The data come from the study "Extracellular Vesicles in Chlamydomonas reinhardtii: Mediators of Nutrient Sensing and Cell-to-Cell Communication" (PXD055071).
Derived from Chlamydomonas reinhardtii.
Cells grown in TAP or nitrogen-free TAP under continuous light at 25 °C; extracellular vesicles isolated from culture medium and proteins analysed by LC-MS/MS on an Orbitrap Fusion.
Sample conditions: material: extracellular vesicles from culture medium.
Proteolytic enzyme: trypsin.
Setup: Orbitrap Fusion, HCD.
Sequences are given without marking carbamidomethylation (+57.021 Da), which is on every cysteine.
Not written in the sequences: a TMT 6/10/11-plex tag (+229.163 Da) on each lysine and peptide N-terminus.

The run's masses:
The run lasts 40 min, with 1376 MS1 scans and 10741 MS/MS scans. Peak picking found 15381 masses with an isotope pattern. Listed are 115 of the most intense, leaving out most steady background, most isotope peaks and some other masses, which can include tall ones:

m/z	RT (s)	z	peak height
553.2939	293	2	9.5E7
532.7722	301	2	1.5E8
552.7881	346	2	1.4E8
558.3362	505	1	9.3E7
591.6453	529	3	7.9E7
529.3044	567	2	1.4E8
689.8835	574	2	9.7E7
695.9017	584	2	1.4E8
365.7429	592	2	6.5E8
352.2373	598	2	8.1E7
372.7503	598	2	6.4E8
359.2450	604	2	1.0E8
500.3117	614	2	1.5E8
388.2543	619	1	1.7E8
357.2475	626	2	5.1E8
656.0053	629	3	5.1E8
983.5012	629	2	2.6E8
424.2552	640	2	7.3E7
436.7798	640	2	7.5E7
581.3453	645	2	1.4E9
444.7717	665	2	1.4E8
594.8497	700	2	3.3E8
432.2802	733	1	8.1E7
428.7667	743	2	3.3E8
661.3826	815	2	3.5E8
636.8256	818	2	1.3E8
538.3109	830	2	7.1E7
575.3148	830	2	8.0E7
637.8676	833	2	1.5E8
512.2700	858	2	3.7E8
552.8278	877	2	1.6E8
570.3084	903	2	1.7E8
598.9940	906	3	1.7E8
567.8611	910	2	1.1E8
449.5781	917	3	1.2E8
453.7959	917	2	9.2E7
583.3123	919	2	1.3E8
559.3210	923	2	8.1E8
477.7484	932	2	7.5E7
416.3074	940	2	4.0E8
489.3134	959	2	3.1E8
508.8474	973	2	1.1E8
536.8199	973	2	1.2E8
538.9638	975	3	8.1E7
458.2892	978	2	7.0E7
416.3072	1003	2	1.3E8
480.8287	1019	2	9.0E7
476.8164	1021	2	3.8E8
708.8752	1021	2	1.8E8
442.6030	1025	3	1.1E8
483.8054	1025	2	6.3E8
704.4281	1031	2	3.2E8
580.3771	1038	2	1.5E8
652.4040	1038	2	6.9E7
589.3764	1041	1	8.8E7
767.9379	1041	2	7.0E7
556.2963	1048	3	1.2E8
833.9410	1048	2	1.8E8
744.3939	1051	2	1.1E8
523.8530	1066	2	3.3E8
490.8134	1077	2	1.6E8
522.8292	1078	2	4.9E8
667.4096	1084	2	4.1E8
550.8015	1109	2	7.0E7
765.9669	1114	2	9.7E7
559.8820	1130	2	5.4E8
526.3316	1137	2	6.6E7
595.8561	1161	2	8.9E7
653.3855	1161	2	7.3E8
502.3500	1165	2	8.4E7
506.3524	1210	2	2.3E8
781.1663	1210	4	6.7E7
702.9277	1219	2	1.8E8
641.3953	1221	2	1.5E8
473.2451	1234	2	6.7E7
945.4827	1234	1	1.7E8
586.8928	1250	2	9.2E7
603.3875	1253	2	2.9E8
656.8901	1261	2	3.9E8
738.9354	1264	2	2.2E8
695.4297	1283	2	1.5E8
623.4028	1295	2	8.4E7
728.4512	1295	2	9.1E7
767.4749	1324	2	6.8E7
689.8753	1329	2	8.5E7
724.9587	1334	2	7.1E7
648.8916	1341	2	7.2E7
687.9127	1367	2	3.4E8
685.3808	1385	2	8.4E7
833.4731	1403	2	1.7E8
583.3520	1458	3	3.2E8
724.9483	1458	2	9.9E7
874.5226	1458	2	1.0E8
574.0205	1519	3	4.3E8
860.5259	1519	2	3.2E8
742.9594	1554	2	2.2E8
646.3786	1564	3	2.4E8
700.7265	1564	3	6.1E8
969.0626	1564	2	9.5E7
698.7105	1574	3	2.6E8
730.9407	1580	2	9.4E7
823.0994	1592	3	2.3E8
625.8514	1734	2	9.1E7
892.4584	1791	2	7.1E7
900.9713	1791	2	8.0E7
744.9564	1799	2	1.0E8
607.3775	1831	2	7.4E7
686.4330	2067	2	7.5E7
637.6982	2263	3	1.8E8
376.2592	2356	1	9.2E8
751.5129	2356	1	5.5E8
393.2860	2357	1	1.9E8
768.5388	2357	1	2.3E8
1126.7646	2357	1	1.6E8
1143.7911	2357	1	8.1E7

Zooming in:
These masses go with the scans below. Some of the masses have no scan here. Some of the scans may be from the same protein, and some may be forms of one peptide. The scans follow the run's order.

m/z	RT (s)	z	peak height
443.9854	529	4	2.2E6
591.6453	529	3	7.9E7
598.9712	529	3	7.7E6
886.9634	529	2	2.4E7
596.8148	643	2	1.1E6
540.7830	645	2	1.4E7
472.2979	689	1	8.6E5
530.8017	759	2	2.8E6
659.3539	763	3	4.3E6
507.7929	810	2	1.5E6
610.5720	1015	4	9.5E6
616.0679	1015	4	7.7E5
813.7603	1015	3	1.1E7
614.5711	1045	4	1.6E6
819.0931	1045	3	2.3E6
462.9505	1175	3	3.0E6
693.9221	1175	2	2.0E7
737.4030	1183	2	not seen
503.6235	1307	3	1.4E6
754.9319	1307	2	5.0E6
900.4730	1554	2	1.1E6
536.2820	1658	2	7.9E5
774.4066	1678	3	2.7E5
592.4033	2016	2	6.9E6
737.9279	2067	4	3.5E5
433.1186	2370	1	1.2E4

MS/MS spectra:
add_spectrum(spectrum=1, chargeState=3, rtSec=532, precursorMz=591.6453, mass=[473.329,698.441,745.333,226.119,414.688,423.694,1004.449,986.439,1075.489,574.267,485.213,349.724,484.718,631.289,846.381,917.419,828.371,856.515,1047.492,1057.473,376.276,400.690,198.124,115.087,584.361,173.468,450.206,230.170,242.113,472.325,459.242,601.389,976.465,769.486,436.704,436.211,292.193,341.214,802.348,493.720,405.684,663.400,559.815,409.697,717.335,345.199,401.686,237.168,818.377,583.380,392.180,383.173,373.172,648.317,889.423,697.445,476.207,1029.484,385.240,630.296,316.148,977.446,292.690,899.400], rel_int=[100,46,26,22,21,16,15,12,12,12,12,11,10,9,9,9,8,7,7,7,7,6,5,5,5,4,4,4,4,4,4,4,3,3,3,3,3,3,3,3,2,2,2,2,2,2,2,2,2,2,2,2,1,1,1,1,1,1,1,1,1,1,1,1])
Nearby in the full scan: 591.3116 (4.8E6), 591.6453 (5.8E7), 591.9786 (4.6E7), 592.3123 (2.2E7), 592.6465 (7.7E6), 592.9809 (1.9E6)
ID: DGGDGNTASAPQPK (confidence 99%)
Identified fragments:
internal PQ-CO	198.124
internal PQ	226.119
intact tag	230.170
y2++	237.168
y4-NH3++	341.214
b1	345.199
y4++	349.724
y1	376.276
y5++	385.240
b3	459.242
y2	473.329
b4	574.267
y3-H2O	583.380
y3-NH3	584.361
y3	601.389
b5	631.289
y4	698.441
a6	717.335
b6	745.333
y5	769.486
b7-H2O	828.371
b7	846.381
y6	856.515
a8	889.423
b8-H2O	899.400
b8	917.419
b9-H2O	986.439
b9	1004.449
a10	1047.492
b10-H2O	1057.473
b10	1075.489

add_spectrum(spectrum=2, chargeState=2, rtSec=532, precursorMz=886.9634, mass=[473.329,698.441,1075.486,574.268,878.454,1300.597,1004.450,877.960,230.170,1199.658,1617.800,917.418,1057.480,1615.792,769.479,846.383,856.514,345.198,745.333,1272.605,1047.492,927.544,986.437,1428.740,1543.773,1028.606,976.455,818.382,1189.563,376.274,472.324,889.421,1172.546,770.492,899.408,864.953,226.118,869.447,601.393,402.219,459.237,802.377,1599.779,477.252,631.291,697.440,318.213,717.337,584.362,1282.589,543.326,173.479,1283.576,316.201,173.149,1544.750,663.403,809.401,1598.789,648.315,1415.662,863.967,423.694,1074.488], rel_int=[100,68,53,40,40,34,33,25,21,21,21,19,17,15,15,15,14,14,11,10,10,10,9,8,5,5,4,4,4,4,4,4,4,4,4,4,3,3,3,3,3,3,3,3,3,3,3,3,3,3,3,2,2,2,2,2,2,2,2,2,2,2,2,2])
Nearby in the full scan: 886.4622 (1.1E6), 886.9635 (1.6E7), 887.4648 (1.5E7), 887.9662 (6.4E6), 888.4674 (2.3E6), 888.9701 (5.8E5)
Same neutral mass as scan 1, in a different charge state and at about the same time. Shared peaks include scan 1's b9, b10, y1, y2, y3, y4, y5 and y6.
ID: DGGDGNTASAPQPK (confidence 99%)
Identified fragments:
internal PQ	226.118
intact tag	230.170
b1	345.198
y1	376.274
b2	402.219
b3	459.237
y2	473.329
b4	574.268
y3-NH3	584.362
y3	601.393
b5	631.291
y4	698.441
a6	717.337
b6	745.333
y5	769.479
a7	818.382
b7	846.383
y6	856.514
p-H2O++	877.960
p-NH3++	878.454
a8	889.421
b8-H2O	899.408
b8	917.418
y7	927.544
a9	976.455
b9-H2O	986.437
b9	1004.450
y8	1028.606
a10	1047.492
b10-H2O	1057.480
b10	1075.486
b11	1172.546
y10	1199.658
a12	1272.605
b12-H2O	1282.589
b12-NH3	1283.576
b12	1300.597
y13	1428.740

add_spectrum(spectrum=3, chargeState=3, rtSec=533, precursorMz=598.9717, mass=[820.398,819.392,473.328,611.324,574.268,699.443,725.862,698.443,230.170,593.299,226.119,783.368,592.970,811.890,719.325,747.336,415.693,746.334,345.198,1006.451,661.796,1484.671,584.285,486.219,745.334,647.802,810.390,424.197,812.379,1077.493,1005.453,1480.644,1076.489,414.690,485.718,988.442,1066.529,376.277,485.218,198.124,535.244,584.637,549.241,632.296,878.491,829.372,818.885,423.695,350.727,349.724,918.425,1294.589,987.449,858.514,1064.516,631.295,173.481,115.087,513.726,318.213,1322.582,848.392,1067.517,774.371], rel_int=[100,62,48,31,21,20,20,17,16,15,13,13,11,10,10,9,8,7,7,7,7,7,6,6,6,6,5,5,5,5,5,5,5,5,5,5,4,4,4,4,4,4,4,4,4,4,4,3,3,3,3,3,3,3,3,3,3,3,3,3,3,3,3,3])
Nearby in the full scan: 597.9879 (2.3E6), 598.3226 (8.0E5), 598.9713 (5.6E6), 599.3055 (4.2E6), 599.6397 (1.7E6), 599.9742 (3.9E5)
ID: no reliable match

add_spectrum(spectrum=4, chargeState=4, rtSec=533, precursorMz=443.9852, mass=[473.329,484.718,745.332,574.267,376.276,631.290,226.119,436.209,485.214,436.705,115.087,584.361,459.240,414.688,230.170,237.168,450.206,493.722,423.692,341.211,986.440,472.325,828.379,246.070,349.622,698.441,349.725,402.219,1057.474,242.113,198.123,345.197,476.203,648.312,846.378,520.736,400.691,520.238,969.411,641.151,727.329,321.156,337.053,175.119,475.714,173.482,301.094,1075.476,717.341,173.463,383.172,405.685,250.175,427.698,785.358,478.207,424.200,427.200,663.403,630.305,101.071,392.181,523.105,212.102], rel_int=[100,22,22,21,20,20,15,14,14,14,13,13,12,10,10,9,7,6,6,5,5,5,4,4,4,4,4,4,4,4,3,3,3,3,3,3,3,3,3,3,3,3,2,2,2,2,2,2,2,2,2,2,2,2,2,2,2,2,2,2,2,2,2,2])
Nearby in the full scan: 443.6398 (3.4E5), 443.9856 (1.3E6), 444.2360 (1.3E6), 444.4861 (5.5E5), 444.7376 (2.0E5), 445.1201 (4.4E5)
Same neutral mass as scan 2, at another charge and at about the same time. Shared peaks include that scan's b3, b4, b5, b6, b7, y1, y2 and y4.
ID: DGGDGNTASAPQPK (confidence 99%)
Identified fragments:
Q immonium	101.071
internal PQ-CO	198.123
internal PQ	226.119
intact tag	230.170
y2++	237.168
y4-NH3++	341.211
b1	345.197
y4++	349.725
y1	376.276
b2	402.219
b3	459.240
y2	473.329
b4	574.267
y3-NH3	584.361
b5	631.290
y4	698.441
a6	717.341
b6	745.332
b7	846.378
b9-H2O	986.440
b10-H2O	1057.474

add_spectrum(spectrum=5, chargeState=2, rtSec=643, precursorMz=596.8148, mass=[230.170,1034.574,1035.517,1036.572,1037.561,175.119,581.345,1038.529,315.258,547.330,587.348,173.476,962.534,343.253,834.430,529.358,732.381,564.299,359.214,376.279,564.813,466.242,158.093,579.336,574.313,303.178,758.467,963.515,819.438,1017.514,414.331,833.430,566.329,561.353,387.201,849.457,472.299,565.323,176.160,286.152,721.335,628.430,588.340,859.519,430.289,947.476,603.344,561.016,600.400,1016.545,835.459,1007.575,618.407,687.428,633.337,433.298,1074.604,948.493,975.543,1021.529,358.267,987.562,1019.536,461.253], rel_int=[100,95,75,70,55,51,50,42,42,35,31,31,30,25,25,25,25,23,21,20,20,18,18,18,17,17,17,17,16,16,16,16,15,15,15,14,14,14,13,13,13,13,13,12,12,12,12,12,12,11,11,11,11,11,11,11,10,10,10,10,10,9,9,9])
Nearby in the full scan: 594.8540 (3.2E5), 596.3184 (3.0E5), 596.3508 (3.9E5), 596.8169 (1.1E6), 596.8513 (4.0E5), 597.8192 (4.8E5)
ID: EIMETNAR (confidence 90%)
Identified fragments:
y1-NH3	158.093
y1	175.119
intact tag	230.170
b1	359.214
y4	461.253
b2	472.299
b3	603.344
y6	721.335
b4	732.381
b5	833.430
y7	834.430
b6	947.476

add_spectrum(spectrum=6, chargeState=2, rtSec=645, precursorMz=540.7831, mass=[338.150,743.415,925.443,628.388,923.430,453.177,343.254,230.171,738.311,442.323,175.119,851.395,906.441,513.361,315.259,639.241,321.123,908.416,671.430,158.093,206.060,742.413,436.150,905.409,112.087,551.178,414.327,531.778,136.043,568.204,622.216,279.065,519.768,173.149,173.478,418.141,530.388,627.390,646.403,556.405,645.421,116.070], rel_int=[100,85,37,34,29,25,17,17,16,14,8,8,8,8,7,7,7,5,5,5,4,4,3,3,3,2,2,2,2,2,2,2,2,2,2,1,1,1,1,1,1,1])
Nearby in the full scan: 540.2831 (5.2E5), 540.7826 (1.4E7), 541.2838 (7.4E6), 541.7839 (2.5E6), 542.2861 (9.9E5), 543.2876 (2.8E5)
ID: LVADDM[+31.9898]R (confidence 90%)
Identified fragments:
R-NH3 immonium	112.087
y1-NH3	158.093
y1	175.119
intact tag	230.171
internal DM[+31.9898]	279.065
a1	315.259
y2-NH3	321.123
y2	338.150
b1	343.254
a2	414.327
y3-NH3	436.150
b2	442.323
y3	453.177
b3	513.361
p-H2O++	531.778
y4-NH3	551.178
y4	568.204
y5-NH3	622.216
b4	628.388
y5	639.241
y6	738.311
b5	743.415
b6	906.441

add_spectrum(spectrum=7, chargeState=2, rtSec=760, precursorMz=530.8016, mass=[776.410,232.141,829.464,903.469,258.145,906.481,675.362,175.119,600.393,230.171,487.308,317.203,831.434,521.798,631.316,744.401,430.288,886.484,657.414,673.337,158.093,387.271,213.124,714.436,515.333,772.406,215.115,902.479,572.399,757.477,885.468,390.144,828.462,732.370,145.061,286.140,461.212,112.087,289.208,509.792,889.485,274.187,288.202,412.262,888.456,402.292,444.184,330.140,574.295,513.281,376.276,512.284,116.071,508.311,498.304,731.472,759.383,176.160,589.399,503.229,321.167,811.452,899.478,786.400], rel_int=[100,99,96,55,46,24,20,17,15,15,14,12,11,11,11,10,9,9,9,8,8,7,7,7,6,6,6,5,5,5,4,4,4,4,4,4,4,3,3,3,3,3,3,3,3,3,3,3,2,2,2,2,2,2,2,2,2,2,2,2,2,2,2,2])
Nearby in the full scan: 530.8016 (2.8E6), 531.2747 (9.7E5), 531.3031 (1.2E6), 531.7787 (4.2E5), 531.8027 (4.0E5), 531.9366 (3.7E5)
ID: SLGLGGDGR (confidence 99%)
Identified fragments:
R-NH3 immonium	112.087
y1-NH3	158.093
y1	175.119
y2-NH3	215.115
intact tag	230.171
y2	232.141
a1	289.208
b1	317.203
y3-NH3	330.140
a2	402.292
b2	430.288
y5-NH3	444.184
y5	461.212
b3	487.308
p-H2O++	521.798
a4	572.399
y6	574.295
b4	600.393
y7	631.316
b5	657.414
b6	714.436
y8	744.401
b7-H2O	811.452
b7	829.464
b8	886.484

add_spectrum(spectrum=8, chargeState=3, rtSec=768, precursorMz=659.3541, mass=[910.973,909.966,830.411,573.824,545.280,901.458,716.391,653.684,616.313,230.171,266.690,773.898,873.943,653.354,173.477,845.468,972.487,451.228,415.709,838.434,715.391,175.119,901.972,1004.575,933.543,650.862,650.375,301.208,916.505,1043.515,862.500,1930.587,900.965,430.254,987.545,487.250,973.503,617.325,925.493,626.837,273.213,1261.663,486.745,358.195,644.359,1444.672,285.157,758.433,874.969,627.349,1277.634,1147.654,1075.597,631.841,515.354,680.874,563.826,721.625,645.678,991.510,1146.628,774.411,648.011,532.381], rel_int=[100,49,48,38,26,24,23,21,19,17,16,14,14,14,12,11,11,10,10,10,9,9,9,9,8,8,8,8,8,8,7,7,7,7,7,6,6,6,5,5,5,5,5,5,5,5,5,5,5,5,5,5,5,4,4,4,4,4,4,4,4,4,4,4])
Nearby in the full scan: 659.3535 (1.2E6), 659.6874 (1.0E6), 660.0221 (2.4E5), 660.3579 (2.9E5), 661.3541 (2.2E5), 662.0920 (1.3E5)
ID: AEDAVDAAAASNEKR (confidence 99%)
Identified fragments:
y1	175.119
intact tag	230.171
y2++	266.690
a1	273.213
internal AAAA	285.157
b1	301.208
b2	430.254
y2-NH3	515.354
y2	532.381
b3	545.280
y9++	573.824
b4	616.313
p-H2O+++	653.354
p-NH3+++	653.684
y11++	680.874
b5	715.391
y12++	716.391
y4-NH3	758.433
y13++	773.898
b6	830.411
y14++	838.434
y5-NH3	845.468
y5	862.500
b7	901.458
y6-NH3	916.505
y6	933.543
b8	972.487
y7-NH3	987.545
y7	1004.575
b9	1043.515
y8	1075.597
y9	1146.628
y10	1261.663
b13	1444.672

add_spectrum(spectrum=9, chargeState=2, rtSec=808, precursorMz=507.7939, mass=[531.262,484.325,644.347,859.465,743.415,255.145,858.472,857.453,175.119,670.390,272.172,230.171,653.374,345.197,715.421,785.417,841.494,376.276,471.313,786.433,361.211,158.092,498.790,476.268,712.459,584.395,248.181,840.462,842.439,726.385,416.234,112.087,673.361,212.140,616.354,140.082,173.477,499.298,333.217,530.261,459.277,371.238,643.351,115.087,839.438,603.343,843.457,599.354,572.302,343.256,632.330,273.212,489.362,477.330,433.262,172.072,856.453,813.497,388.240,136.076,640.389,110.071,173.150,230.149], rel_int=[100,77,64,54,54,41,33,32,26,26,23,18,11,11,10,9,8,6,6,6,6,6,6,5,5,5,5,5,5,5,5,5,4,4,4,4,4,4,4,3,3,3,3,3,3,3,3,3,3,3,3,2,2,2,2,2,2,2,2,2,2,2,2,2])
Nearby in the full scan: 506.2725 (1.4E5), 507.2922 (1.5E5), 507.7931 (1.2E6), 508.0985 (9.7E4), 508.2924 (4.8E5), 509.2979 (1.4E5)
ID: DADLVPR (confidence 99%)
Identified fragments:
R-NH3 immonium	112.087
y1-NH3	158.092
y1	175.119
intact tag	230.171
y2-NH3	255.145
y2	272.172
b1	345.197
y3	371.238
a2	388.240
b2	416.234
y4	484.325
p-H2O++	498.790
b3	531.262
y5	599.354
a4	616.354
b4	644.347
y6	670.390
a5	715.421
b5	743.415
b6	840.462

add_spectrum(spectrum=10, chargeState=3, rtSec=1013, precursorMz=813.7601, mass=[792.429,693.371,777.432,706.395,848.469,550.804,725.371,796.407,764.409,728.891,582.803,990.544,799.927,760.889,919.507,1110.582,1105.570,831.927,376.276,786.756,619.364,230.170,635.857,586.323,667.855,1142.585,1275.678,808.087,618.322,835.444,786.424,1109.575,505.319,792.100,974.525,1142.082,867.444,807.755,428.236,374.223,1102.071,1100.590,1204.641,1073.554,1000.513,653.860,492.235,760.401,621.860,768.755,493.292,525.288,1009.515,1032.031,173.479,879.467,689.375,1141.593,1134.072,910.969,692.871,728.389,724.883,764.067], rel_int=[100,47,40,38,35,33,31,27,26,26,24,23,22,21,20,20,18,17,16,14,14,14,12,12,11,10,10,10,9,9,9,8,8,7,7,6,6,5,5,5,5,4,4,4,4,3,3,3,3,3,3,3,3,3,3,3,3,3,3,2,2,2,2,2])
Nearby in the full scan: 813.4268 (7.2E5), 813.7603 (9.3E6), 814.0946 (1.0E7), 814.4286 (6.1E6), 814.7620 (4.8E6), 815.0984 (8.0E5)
ID: M[+15.9949]DKAEDAVDAAAASNEK (confidence 99%)
Identified fragments:
intact tag	230.170
y1	376.276
b2-CH4SO	428.236
b2	492.235
y2	505.319
b5++	525.288
b6++	582.803
b7++	618.322
y3	619.364
b8++	667.855
y4-NH3	689.375
y4	706.395
b9++	725.371
y5-NH3	760.401
b10++	760.889
y5	777.432
p-CH4SO+++	792.429
b11++	796.407
p-H2O+++	807.755
p-NH3+++	808.087
b12++	831.927
y6	848.469
b13++	867.444
b14++	910.969
y7	919.507
y15++	974.525
y8	990.544
y16++	1032.031
y9	1105.570
y10	1204.641
y11	1275.678

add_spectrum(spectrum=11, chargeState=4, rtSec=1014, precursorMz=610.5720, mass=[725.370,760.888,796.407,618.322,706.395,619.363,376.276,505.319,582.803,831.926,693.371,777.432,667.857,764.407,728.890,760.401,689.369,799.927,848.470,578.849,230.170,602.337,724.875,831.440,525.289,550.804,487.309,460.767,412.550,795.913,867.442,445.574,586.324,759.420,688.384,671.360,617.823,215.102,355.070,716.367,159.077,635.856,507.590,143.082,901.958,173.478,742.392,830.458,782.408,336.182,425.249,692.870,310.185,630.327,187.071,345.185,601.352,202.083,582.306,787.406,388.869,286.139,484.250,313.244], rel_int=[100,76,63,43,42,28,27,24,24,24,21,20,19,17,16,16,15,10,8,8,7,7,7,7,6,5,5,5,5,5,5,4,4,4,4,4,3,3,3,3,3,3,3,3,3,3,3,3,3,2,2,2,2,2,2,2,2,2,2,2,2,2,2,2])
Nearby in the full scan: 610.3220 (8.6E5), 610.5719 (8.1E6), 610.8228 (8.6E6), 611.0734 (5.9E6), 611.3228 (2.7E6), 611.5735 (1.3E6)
The same neutral mass as scan 10, at another charge and at about the same time. Shared peaks include that scan's b12++, b13++, y1, y2, y3, y4, y5 and y6.
ID: M[+15.9949]DKAEDAVDAAAASNEK (confidence 99%)
Identified fragments:
internal AA	143.082
internal AS	159.077
internal DA	187.071
internal SN	202.083
internal VD	215.102
intact tag	230.170
internal DAV	286.139
y3++	310.185
y4-NH3++	345.185
y1	376.276
b3++	425.249
b4++	460.767
y2-H2O	487.309
y2	505.319
b5++	525.289
b6++	582.803
y3-H2O	601.352
y3-NH3	602.337
b7++	618.322
y3	619.363
b8++	667.857
y4-H2O	688.384
y4-NH3	689.369
y4	706.395
b9-H2O++	716.367
b9++	725.370
y5-H2O	759.420
y5-NH3	760.401
b10++	760.888
y5	777.432
b11-H2O++	787.406
b11++	796.407
y6-H2O	830.458
y6-NH3	831.440
b12++	831.926
y6	848.470
b13++	867.442
b14-H2O++	901.958

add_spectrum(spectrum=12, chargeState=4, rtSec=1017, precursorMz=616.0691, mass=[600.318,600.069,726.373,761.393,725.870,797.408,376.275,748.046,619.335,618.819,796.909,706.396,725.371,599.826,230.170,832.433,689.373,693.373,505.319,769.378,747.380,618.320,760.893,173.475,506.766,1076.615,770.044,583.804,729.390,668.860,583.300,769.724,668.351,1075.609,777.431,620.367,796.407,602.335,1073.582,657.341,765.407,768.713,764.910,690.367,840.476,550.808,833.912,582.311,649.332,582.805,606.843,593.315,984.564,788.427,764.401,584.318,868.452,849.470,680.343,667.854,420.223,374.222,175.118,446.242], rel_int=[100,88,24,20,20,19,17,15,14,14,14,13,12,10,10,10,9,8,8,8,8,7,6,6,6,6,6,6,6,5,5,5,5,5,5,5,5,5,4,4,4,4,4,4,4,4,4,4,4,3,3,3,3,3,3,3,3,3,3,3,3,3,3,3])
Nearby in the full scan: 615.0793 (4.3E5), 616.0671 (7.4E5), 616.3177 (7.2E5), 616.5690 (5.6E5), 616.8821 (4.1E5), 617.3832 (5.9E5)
ID: no confident match

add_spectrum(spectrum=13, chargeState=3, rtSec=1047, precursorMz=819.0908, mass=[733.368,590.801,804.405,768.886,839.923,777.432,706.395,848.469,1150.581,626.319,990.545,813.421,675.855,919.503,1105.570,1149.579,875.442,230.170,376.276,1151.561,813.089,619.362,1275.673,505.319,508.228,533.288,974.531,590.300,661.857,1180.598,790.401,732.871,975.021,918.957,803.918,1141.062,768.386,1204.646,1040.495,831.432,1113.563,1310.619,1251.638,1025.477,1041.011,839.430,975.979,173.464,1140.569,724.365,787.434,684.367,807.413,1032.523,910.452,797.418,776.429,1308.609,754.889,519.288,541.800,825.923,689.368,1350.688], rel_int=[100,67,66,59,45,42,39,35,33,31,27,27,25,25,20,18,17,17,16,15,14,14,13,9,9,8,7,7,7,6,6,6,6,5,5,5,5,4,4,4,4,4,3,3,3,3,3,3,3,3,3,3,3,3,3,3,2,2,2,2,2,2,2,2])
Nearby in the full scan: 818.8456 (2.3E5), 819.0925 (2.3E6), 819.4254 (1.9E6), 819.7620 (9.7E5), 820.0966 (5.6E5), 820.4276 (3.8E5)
Against scan 11, the neutral mass is about 15.99 Da heavier. Recurring here: scan 11's y1, y2, y3, y4, y5 and y6. Moved by the same mass, divided by the ion's charge: that scan's b5++ to 533.288, b6++ to 590.801, b7++ to 626.319, b8++ to 675.855, b9++ to 733.368.
ID: M[+31.9898]DKAEDAVDAAAASNEK (confidence 90%)
Identified fragments:
intact tag	230.170
y1	376.276
y2	505.319
b2	508.228
b5++	533.288
b6++	590.801
y3	619.362
b7++	626.319
b8++	675.855
y4-NH3	689.368
y4	706.395
b9-H2O++	724.365
b9++	733.368
b10++	768.886
y5	777.432
b11++	804.405
p-H2O+++	813.089
p-NH3+++	813.421
b12++	839.923
y6	848.469
b13++	875.442
b14-NH3++	910.452
b14++	918.957
y7	919.503
y15++	974.531
b15++	975.979
y8	990.545
b16++	1040.495
y9	1105.570
b6	1180.598
y10	1204.646
b7	1251.638
y11	1275.673

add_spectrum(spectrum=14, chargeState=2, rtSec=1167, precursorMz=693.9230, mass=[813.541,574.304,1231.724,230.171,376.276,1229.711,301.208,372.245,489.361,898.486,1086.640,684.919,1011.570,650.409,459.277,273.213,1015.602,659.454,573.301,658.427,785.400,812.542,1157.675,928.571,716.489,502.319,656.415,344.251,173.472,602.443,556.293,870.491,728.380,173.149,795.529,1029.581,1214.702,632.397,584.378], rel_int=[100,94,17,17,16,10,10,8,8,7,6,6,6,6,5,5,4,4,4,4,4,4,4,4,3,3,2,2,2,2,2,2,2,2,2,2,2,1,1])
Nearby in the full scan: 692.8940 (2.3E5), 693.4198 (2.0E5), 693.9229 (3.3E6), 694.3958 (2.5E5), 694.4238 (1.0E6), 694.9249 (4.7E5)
ID: AASDPGGLLK (confidence 99%)
Identified fragments:
intact tag	230.171
a1	273.213
b1	301.208
a2	344.251
b2	372.245
y1	376.276
b3	459.277
y2	489.361
b4-H2O	556.293
b4	574.304
y3	602.443
p-H2O++	684.919
y5	716.489
b6	728.380
b7	785.400
y6	813.541
a8	870.491
b8	898.486
y7	928.571
b9	1011.570
y8	1015.602
y9	1086.640

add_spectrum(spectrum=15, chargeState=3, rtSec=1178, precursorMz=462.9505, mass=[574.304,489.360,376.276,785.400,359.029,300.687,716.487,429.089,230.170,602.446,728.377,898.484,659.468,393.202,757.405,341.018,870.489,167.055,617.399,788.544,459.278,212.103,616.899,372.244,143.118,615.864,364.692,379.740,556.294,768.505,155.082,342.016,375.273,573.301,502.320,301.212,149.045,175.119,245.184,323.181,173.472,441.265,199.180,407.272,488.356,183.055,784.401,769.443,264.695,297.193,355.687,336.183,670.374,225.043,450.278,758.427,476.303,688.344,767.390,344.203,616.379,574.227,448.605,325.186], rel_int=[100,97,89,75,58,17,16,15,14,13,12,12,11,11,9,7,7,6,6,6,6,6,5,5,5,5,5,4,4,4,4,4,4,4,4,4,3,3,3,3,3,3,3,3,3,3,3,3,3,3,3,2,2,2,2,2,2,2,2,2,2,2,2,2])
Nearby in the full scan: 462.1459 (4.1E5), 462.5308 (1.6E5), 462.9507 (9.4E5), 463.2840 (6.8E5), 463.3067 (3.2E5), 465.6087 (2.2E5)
Same neutral mass as scan 14, at another charge and at about the same time. Shared peaks include that scan's b4, b6, b7, b8, y1, y2, y3 and y5.
ID: AASDPGGLLK (confidence 99%)
Identified fragments:
internal PG	155.082
internal PGG	212.103
intact tag	230.170
y2++	245.184
internal PGGL	325.186
b2	372.244
y1	376.276
y6++	407.272
b3-H2O	441.265
b3	459.278
y2	489.360
b4-H2O	556.294
b4	574.304
y3	602.446
y4	659.468
y5	716.487
b6	728.377
a7	757.405
b7-H2O	767.390
b7	785.400
a8	870.489
b8	898.484

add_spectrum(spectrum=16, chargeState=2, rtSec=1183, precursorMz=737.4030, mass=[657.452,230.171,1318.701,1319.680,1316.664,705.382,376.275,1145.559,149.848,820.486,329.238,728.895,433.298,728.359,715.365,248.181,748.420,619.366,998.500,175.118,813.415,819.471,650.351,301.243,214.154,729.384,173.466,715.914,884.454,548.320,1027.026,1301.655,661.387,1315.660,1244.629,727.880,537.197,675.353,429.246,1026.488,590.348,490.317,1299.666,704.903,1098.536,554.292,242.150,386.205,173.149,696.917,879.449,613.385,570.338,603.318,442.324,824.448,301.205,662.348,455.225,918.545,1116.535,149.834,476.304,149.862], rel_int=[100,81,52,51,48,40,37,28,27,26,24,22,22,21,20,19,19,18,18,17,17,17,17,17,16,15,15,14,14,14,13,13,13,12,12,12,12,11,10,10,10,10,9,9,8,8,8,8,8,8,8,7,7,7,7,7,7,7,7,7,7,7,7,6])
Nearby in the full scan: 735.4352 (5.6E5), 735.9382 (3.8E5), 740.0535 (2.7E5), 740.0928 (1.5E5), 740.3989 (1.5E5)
ID: VFNAYCNK (confidence 99%)
Identified fragments:
intact tag	230.171
a1	301.243
b1	329.238
y1	376.275
b2	476.304
y2	490.317
b3	590.348
y3	650.351
b4	661.387
p-NH3++	728.895
y4	813.415
b5	824.448
y5	884.454
y6	998.500
b7	1098.536
y7	1145.559

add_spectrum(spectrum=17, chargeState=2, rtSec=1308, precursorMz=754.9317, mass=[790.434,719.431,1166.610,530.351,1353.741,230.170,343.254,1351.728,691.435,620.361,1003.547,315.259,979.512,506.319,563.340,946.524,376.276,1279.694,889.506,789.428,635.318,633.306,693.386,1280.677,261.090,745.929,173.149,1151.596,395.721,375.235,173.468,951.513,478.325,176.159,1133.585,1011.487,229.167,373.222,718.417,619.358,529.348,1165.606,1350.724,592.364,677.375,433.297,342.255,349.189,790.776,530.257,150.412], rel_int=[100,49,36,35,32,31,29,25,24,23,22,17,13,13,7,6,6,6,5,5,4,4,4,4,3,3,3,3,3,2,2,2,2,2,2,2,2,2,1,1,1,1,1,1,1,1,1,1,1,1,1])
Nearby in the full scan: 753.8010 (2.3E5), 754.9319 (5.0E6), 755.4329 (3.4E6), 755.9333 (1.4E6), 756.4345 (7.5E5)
ID: IYGGVPM[+31.9898]PGK (confidence 90%)
Identified fragments:
intact tag	230.170
internal PM[+31.9898]	261.090
a1	315.259
b1	343.254
y1	376.276
y5++	395.721
y2	433.297
a2	478.325
b2	506.319
y3	530.351
b3	563.340
a4	592.364
b4	620.361
a5	691.435
y4	693.386
b5	719.431
p-H2O++	745.929
y5	790.434
y6	889.506
y7	946.524
a7	951.513
b7	979.512
y8	1003.547
b9	1133.585
y9	1166.610

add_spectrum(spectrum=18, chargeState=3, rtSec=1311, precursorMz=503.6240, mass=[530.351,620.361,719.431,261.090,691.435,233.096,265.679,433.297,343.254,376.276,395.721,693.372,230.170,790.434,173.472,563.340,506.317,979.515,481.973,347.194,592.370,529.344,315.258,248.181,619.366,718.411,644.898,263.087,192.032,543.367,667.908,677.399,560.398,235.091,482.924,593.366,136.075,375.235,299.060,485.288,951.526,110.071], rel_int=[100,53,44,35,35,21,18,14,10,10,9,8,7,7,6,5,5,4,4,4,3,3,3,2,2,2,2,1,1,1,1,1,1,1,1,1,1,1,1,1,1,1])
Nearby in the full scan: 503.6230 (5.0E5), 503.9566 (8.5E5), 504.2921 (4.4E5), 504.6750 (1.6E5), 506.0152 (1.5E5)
Same neutral mass as scan 17, at another charge and at about the same time. Shared peaks include scan 17's b4, b5, b7, y1, y2, y3, y5 and y5++.
ID: IYGGVPM[+31.9898]PGK (confidence 90%)
Identified fragments:
Y immonium	136.075
intact tag	230.170
internal PM[+31.9898]-CO	233.096
internal PM[+31.9898]	261.090
y3++	265.679
a1	315.258
b1	343.254
y4++	347.194
y1	376.276
y5++	395.721
y2	433.297
b2	506.317
y3	530.351
b3	563.340
a4	592.370
b4	620.361
a5	691.435
b5	719.431
y5	790.434
b7	979.515

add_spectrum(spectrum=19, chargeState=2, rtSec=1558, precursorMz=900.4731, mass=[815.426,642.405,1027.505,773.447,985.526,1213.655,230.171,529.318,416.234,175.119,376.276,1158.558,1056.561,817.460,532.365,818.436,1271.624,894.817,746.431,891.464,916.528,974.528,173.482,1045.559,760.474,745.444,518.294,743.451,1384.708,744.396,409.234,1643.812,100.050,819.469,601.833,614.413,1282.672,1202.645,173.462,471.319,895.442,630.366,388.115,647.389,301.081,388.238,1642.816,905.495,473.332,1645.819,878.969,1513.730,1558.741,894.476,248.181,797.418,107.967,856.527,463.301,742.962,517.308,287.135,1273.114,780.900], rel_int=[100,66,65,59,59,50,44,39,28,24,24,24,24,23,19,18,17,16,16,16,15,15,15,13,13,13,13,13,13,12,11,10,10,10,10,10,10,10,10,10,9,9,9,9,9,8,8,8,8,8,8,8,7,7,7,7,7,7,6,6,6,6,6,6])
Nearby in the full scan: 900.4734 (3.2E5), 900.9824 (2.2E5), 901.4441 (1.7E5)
ID: GELLMPDAPETIER (confidence 99%)
Identified fragments:
y1	175.119
intact tag	230.171
y2-NH3	287.135
a2	388.238
b2	416.234
y4	518.294
b3	529.318
b4	642.405
y6	744.396
a5	745.444
b5	773.447
y7-H2O	797.418
y7	815.426
p-H2O++	891.464
b7	985.526
y9	1027.505
b8	1056.561
y10	1158.558
y11	1271.624
b10	1282.672
y12	1384.708

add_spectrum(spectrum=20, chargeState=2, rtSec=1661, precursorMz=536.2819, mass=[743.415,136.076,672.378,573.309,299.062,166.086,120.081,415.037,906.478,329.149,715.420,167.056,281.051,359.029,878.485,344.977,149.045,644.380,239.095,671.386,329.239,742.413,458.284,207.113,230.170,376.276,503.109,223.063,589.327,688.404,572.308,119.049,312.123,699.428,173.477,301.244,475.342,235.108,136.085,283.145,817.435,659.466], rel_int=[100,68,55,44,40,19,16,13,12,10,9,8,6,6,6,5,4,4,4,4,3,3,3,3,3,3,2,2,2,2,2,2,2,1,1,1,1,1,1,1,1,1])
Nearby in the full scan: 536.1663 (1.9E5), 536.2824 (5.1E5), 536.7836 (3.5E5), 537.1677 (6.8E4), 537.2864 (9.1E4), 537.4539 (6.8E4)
ID: VEDVAYF (confidence 99%)
Identified fragments:
F immonium	120.081
Y immonium	136.076
y1	166.086
internal AY-CO	207.113
intact tag	230.170
internal AY	235.108
a1	301.244
y2	329.149
b1	329.239
b2	458.284
b3	573.309
a4	644.380
b4	672.378
a5	715.420
b5	743.415
a6	878.485
b6	906.478

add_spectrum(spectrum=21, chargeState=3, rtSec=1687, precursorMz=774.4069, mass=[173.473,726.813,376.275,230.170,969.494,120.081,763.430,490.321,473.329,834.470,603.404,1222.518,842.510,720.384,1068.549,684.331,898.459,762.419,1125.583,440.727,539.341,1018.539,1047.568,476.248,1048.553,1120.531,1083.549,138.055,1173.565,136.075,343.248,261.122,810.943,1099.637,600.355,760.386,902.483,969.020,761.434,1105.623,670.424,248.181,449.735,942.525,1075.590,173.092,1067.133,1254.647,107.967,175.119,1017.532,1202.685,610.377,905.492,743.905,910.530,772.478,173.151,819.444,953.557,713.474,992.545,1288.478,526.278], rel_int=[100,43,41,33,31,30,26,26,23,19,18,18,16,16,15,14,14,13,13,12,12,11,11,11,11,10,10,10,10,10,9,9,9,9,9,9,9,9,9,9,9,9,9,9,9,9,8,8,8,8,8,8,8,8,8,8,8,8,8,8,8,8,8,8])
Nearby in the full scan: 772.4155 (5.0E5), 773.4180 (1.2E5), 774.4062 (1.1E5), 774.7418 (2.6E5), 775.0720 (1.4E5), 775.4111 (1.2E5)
ID: GSYM[+15.9949]ITAVGFGSAACINK (confidence 99%)
Identified fragments:
F immonium	120.081
Y immonium	136.075
intact tag	230.170
y1	376.275
y2	490.321
y3	603.404
b4	684.331
y4	763.430
y14-NH3++	810.943
y14++	819.444
y5	834.470
b6	898.459
y6	905.492
b7	969.494
y7	992.545
b8	1068.549
b9	1125.583
b10-H2O	1254.647

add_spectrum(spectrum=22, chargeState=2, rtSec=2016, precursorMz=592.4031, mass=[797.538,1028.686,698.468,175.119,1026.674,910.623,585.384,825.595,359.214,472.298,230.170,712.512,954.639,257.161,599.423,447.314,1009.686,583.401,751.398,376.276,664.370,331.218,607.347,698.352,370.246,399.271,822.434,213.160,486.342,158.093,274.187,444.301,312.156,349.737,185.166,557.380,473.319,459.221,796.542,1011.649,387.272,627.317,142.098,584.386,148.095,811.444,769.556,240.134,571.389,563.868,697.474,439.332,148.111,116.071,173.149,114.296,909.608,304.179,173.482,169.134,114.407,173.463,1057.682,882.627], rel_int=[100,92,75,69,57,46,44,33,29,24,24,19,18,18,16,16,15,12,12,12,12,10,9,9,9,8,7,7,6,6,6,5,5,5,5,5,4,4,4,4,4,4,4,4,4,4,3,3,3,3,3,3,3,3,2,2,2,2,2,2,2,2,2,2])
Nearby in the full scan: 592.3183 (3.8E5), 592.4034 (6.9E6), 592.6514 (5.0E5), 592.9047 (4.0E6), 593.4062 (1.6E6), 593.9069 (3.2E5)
ID: ELILVIVR (confidence 99%)
Identified fragments:
y1-NH3	158.093
y1	175.119
internal LV-CO	185.166
internal LV	213.160
intact tag	230.170
y2-NH3	257.161
y2	274.187
a1	331.218
b1	359.214
y3-NH3	370.246
y3	387.272
internal LILV	439.332
a2	444.301
b2	472.298
y4	486.342
a3	557.380
p-H2O++	583.401
b3	585.384
y5	599.423
b4	698.468
y6	712.512
b5	797.538
y7	825.595
a6	882.627
b6	910.623
b7	1009.686

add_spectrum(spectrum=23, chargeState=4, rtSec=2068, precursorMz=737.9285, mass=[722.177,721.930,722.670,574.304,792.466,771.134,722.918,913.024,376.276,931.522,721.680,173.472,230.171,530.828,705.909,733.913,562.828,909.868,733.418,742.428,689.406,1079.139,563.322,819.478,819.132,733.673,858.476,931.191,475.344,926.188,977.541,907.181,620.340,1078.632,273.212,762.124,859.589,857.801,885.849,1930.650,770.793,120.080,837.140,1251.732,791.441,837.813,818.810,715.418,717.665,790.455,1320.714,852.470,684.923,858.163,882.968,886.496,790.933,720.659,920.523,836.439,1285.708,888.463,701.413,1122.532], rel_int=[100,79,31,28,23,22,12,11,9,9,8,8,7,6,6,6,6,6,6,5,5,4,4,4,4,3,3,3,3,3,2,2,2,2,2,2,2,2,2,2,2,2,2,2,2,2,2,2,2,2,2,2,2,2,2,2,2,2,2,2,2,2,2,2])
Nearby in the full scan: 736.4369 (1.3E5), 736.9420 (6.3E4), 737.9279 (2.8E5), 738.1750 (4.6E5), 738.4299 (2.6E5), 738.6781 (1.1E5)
ID: AASDPGGLLKDLLDEKM[+15.9949]DK (confidence 90%)
Identified fragments:
intact tag	230.171
a1	273.212
y1	376.276
y5++	562.828
b4	574.304
y6++	620.340
b10++	684.923
internal LDEK	715.418
p-CH4SO++++	721.930
p-CH4SO++++ M+1	722.177
y8++	733.418
p-NH3++++	733.673
b11-NH3++	733.913
b11++	742.428
b16+++	771.134
b12-NH3++	790.455
y9++	790.933
y9++ M+1	791.441
y15+++	792.466
b18+++	858.476
b14++	913.024
b15++	977.541

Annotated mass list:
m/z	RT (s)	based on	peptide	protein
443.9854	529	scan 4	DGGDGNTASAPQPK	Fungal lipase-type domain-containing protein (A0A2K3DE56)
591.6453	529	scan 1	DGGDGNTASAPQPK	Fungal lipase-type domain-containing protein (A0A2K3DE56)
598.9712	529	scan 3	unassigned	-
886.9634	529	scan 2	DGGDGNTASAPQPK	Fungal lipase-type domain-containing protein (A0A2K3DE56)
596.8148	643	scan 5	EIMETNAR	Coatomer subunit beta (A0A2K3DTG4)
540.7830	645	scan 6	LVADDM[+31.9898]R	Fungal lipase-type domain-containing protein (A0A2K3DE56)
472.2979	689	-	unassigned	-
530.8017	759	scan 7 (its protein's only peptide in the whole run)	SLGLGGDGR	phosphoglucomutase (alpha-D-glucose-1,6-bisphosphate-dependent) (A8J8Z1) (rests on one peptide)
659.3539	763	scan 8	AEDAVDAAAASNEKR	Fungal lipase-type domain-containing protein (A0A2K3DE56)
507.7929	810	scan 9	DADLVPR	Fungal lipase-type domain-containing protein (A0A2K3DE56)
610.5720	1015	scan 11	M[+15.9949]DKAEDAVDAAAASNEK	Fungal lipase-type domain-containing protein (A0A2K3DE56)
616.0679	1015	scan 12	unassigned	-
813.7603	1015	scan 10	M[+15.9949]DKAEDAVDAAAASNEK	Fungal lipase-type domain-containing protein (A0A2K3DE56)
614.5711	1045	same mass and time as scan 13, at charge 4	M[+31.9898]DKAEDAVDAAAASNEK	Fungal lipase-type domain-containing protein (A0A2K3DE56)
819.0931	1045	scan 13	M[+31.9898]DKAEDAVDAAAASNEK	Fungal lipase-type domain-containing protein (A0A2K3DE56)
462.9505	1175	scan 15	AASDPGGLLK	Fungal lipase-type domain-containing protein (A0A2K3DE56)
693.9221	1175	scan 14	AASDPGGLLK	Fungal lipase-type domain-containing protein (A0A2K3DE56)
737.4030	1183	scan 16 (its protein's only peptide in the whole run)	VFNAYCNK	Small ubiquitin-related modifier (A8J3A8) (rests on one peptide)
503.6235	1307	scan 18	IYGGVPM[+31.9898]PGK	Fungal lipase-type domain-containing protein (A0A2K3DE56)
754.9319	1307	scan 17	IYGGVPM[+31.9898]PGK	Fungal lipase-type domain-containing protein (A0A2K3DE56)
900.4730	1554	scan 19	GELLMPDAPETIER	Coatomer subunit beta (A0A2K3DTG4)
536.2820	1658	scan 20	VEDVAYF	Fungal lipase-type domain-containing protein (A0A2K3DE56)
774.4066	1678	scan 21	GSYM[+15.9949]ITAVGFGSAACINK	Fungal lipase-type domain-containing protein (A0A2K3DE56)
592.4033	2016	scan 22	ELILVIVR	Fungal lipase-type domain-containing protein (A0A2K3DE56)
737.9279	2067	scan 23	AASDPGGLLKDLLDEKM[+15.9949]DK	Fungal lipase-type domain-containing protein (A0A2K3DE56)
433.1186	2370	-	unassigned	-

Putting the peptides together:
- Scans 1, 2, 4, 6, 8, 9, 10, 11, 13, 14, 15, 17, 18, 20, 21, 22 and 23: 11 peptides of Fungal lipase-type domain-containing protein (CHLRE_09g390615v5, A0A2K3DE56). These scans cover residues 11-24, 166-172, 192-199, 283-292, 296-313, 329-335, 357-363 and 386-419 of its 483 residues.
- Scans 5 and 19: 2 peptides of Coatomer subunit beta (CHLRE_04g217921v5, A0A2K3DTG4). These scans cover residues 166-179 and 423-430 of its 966 residues.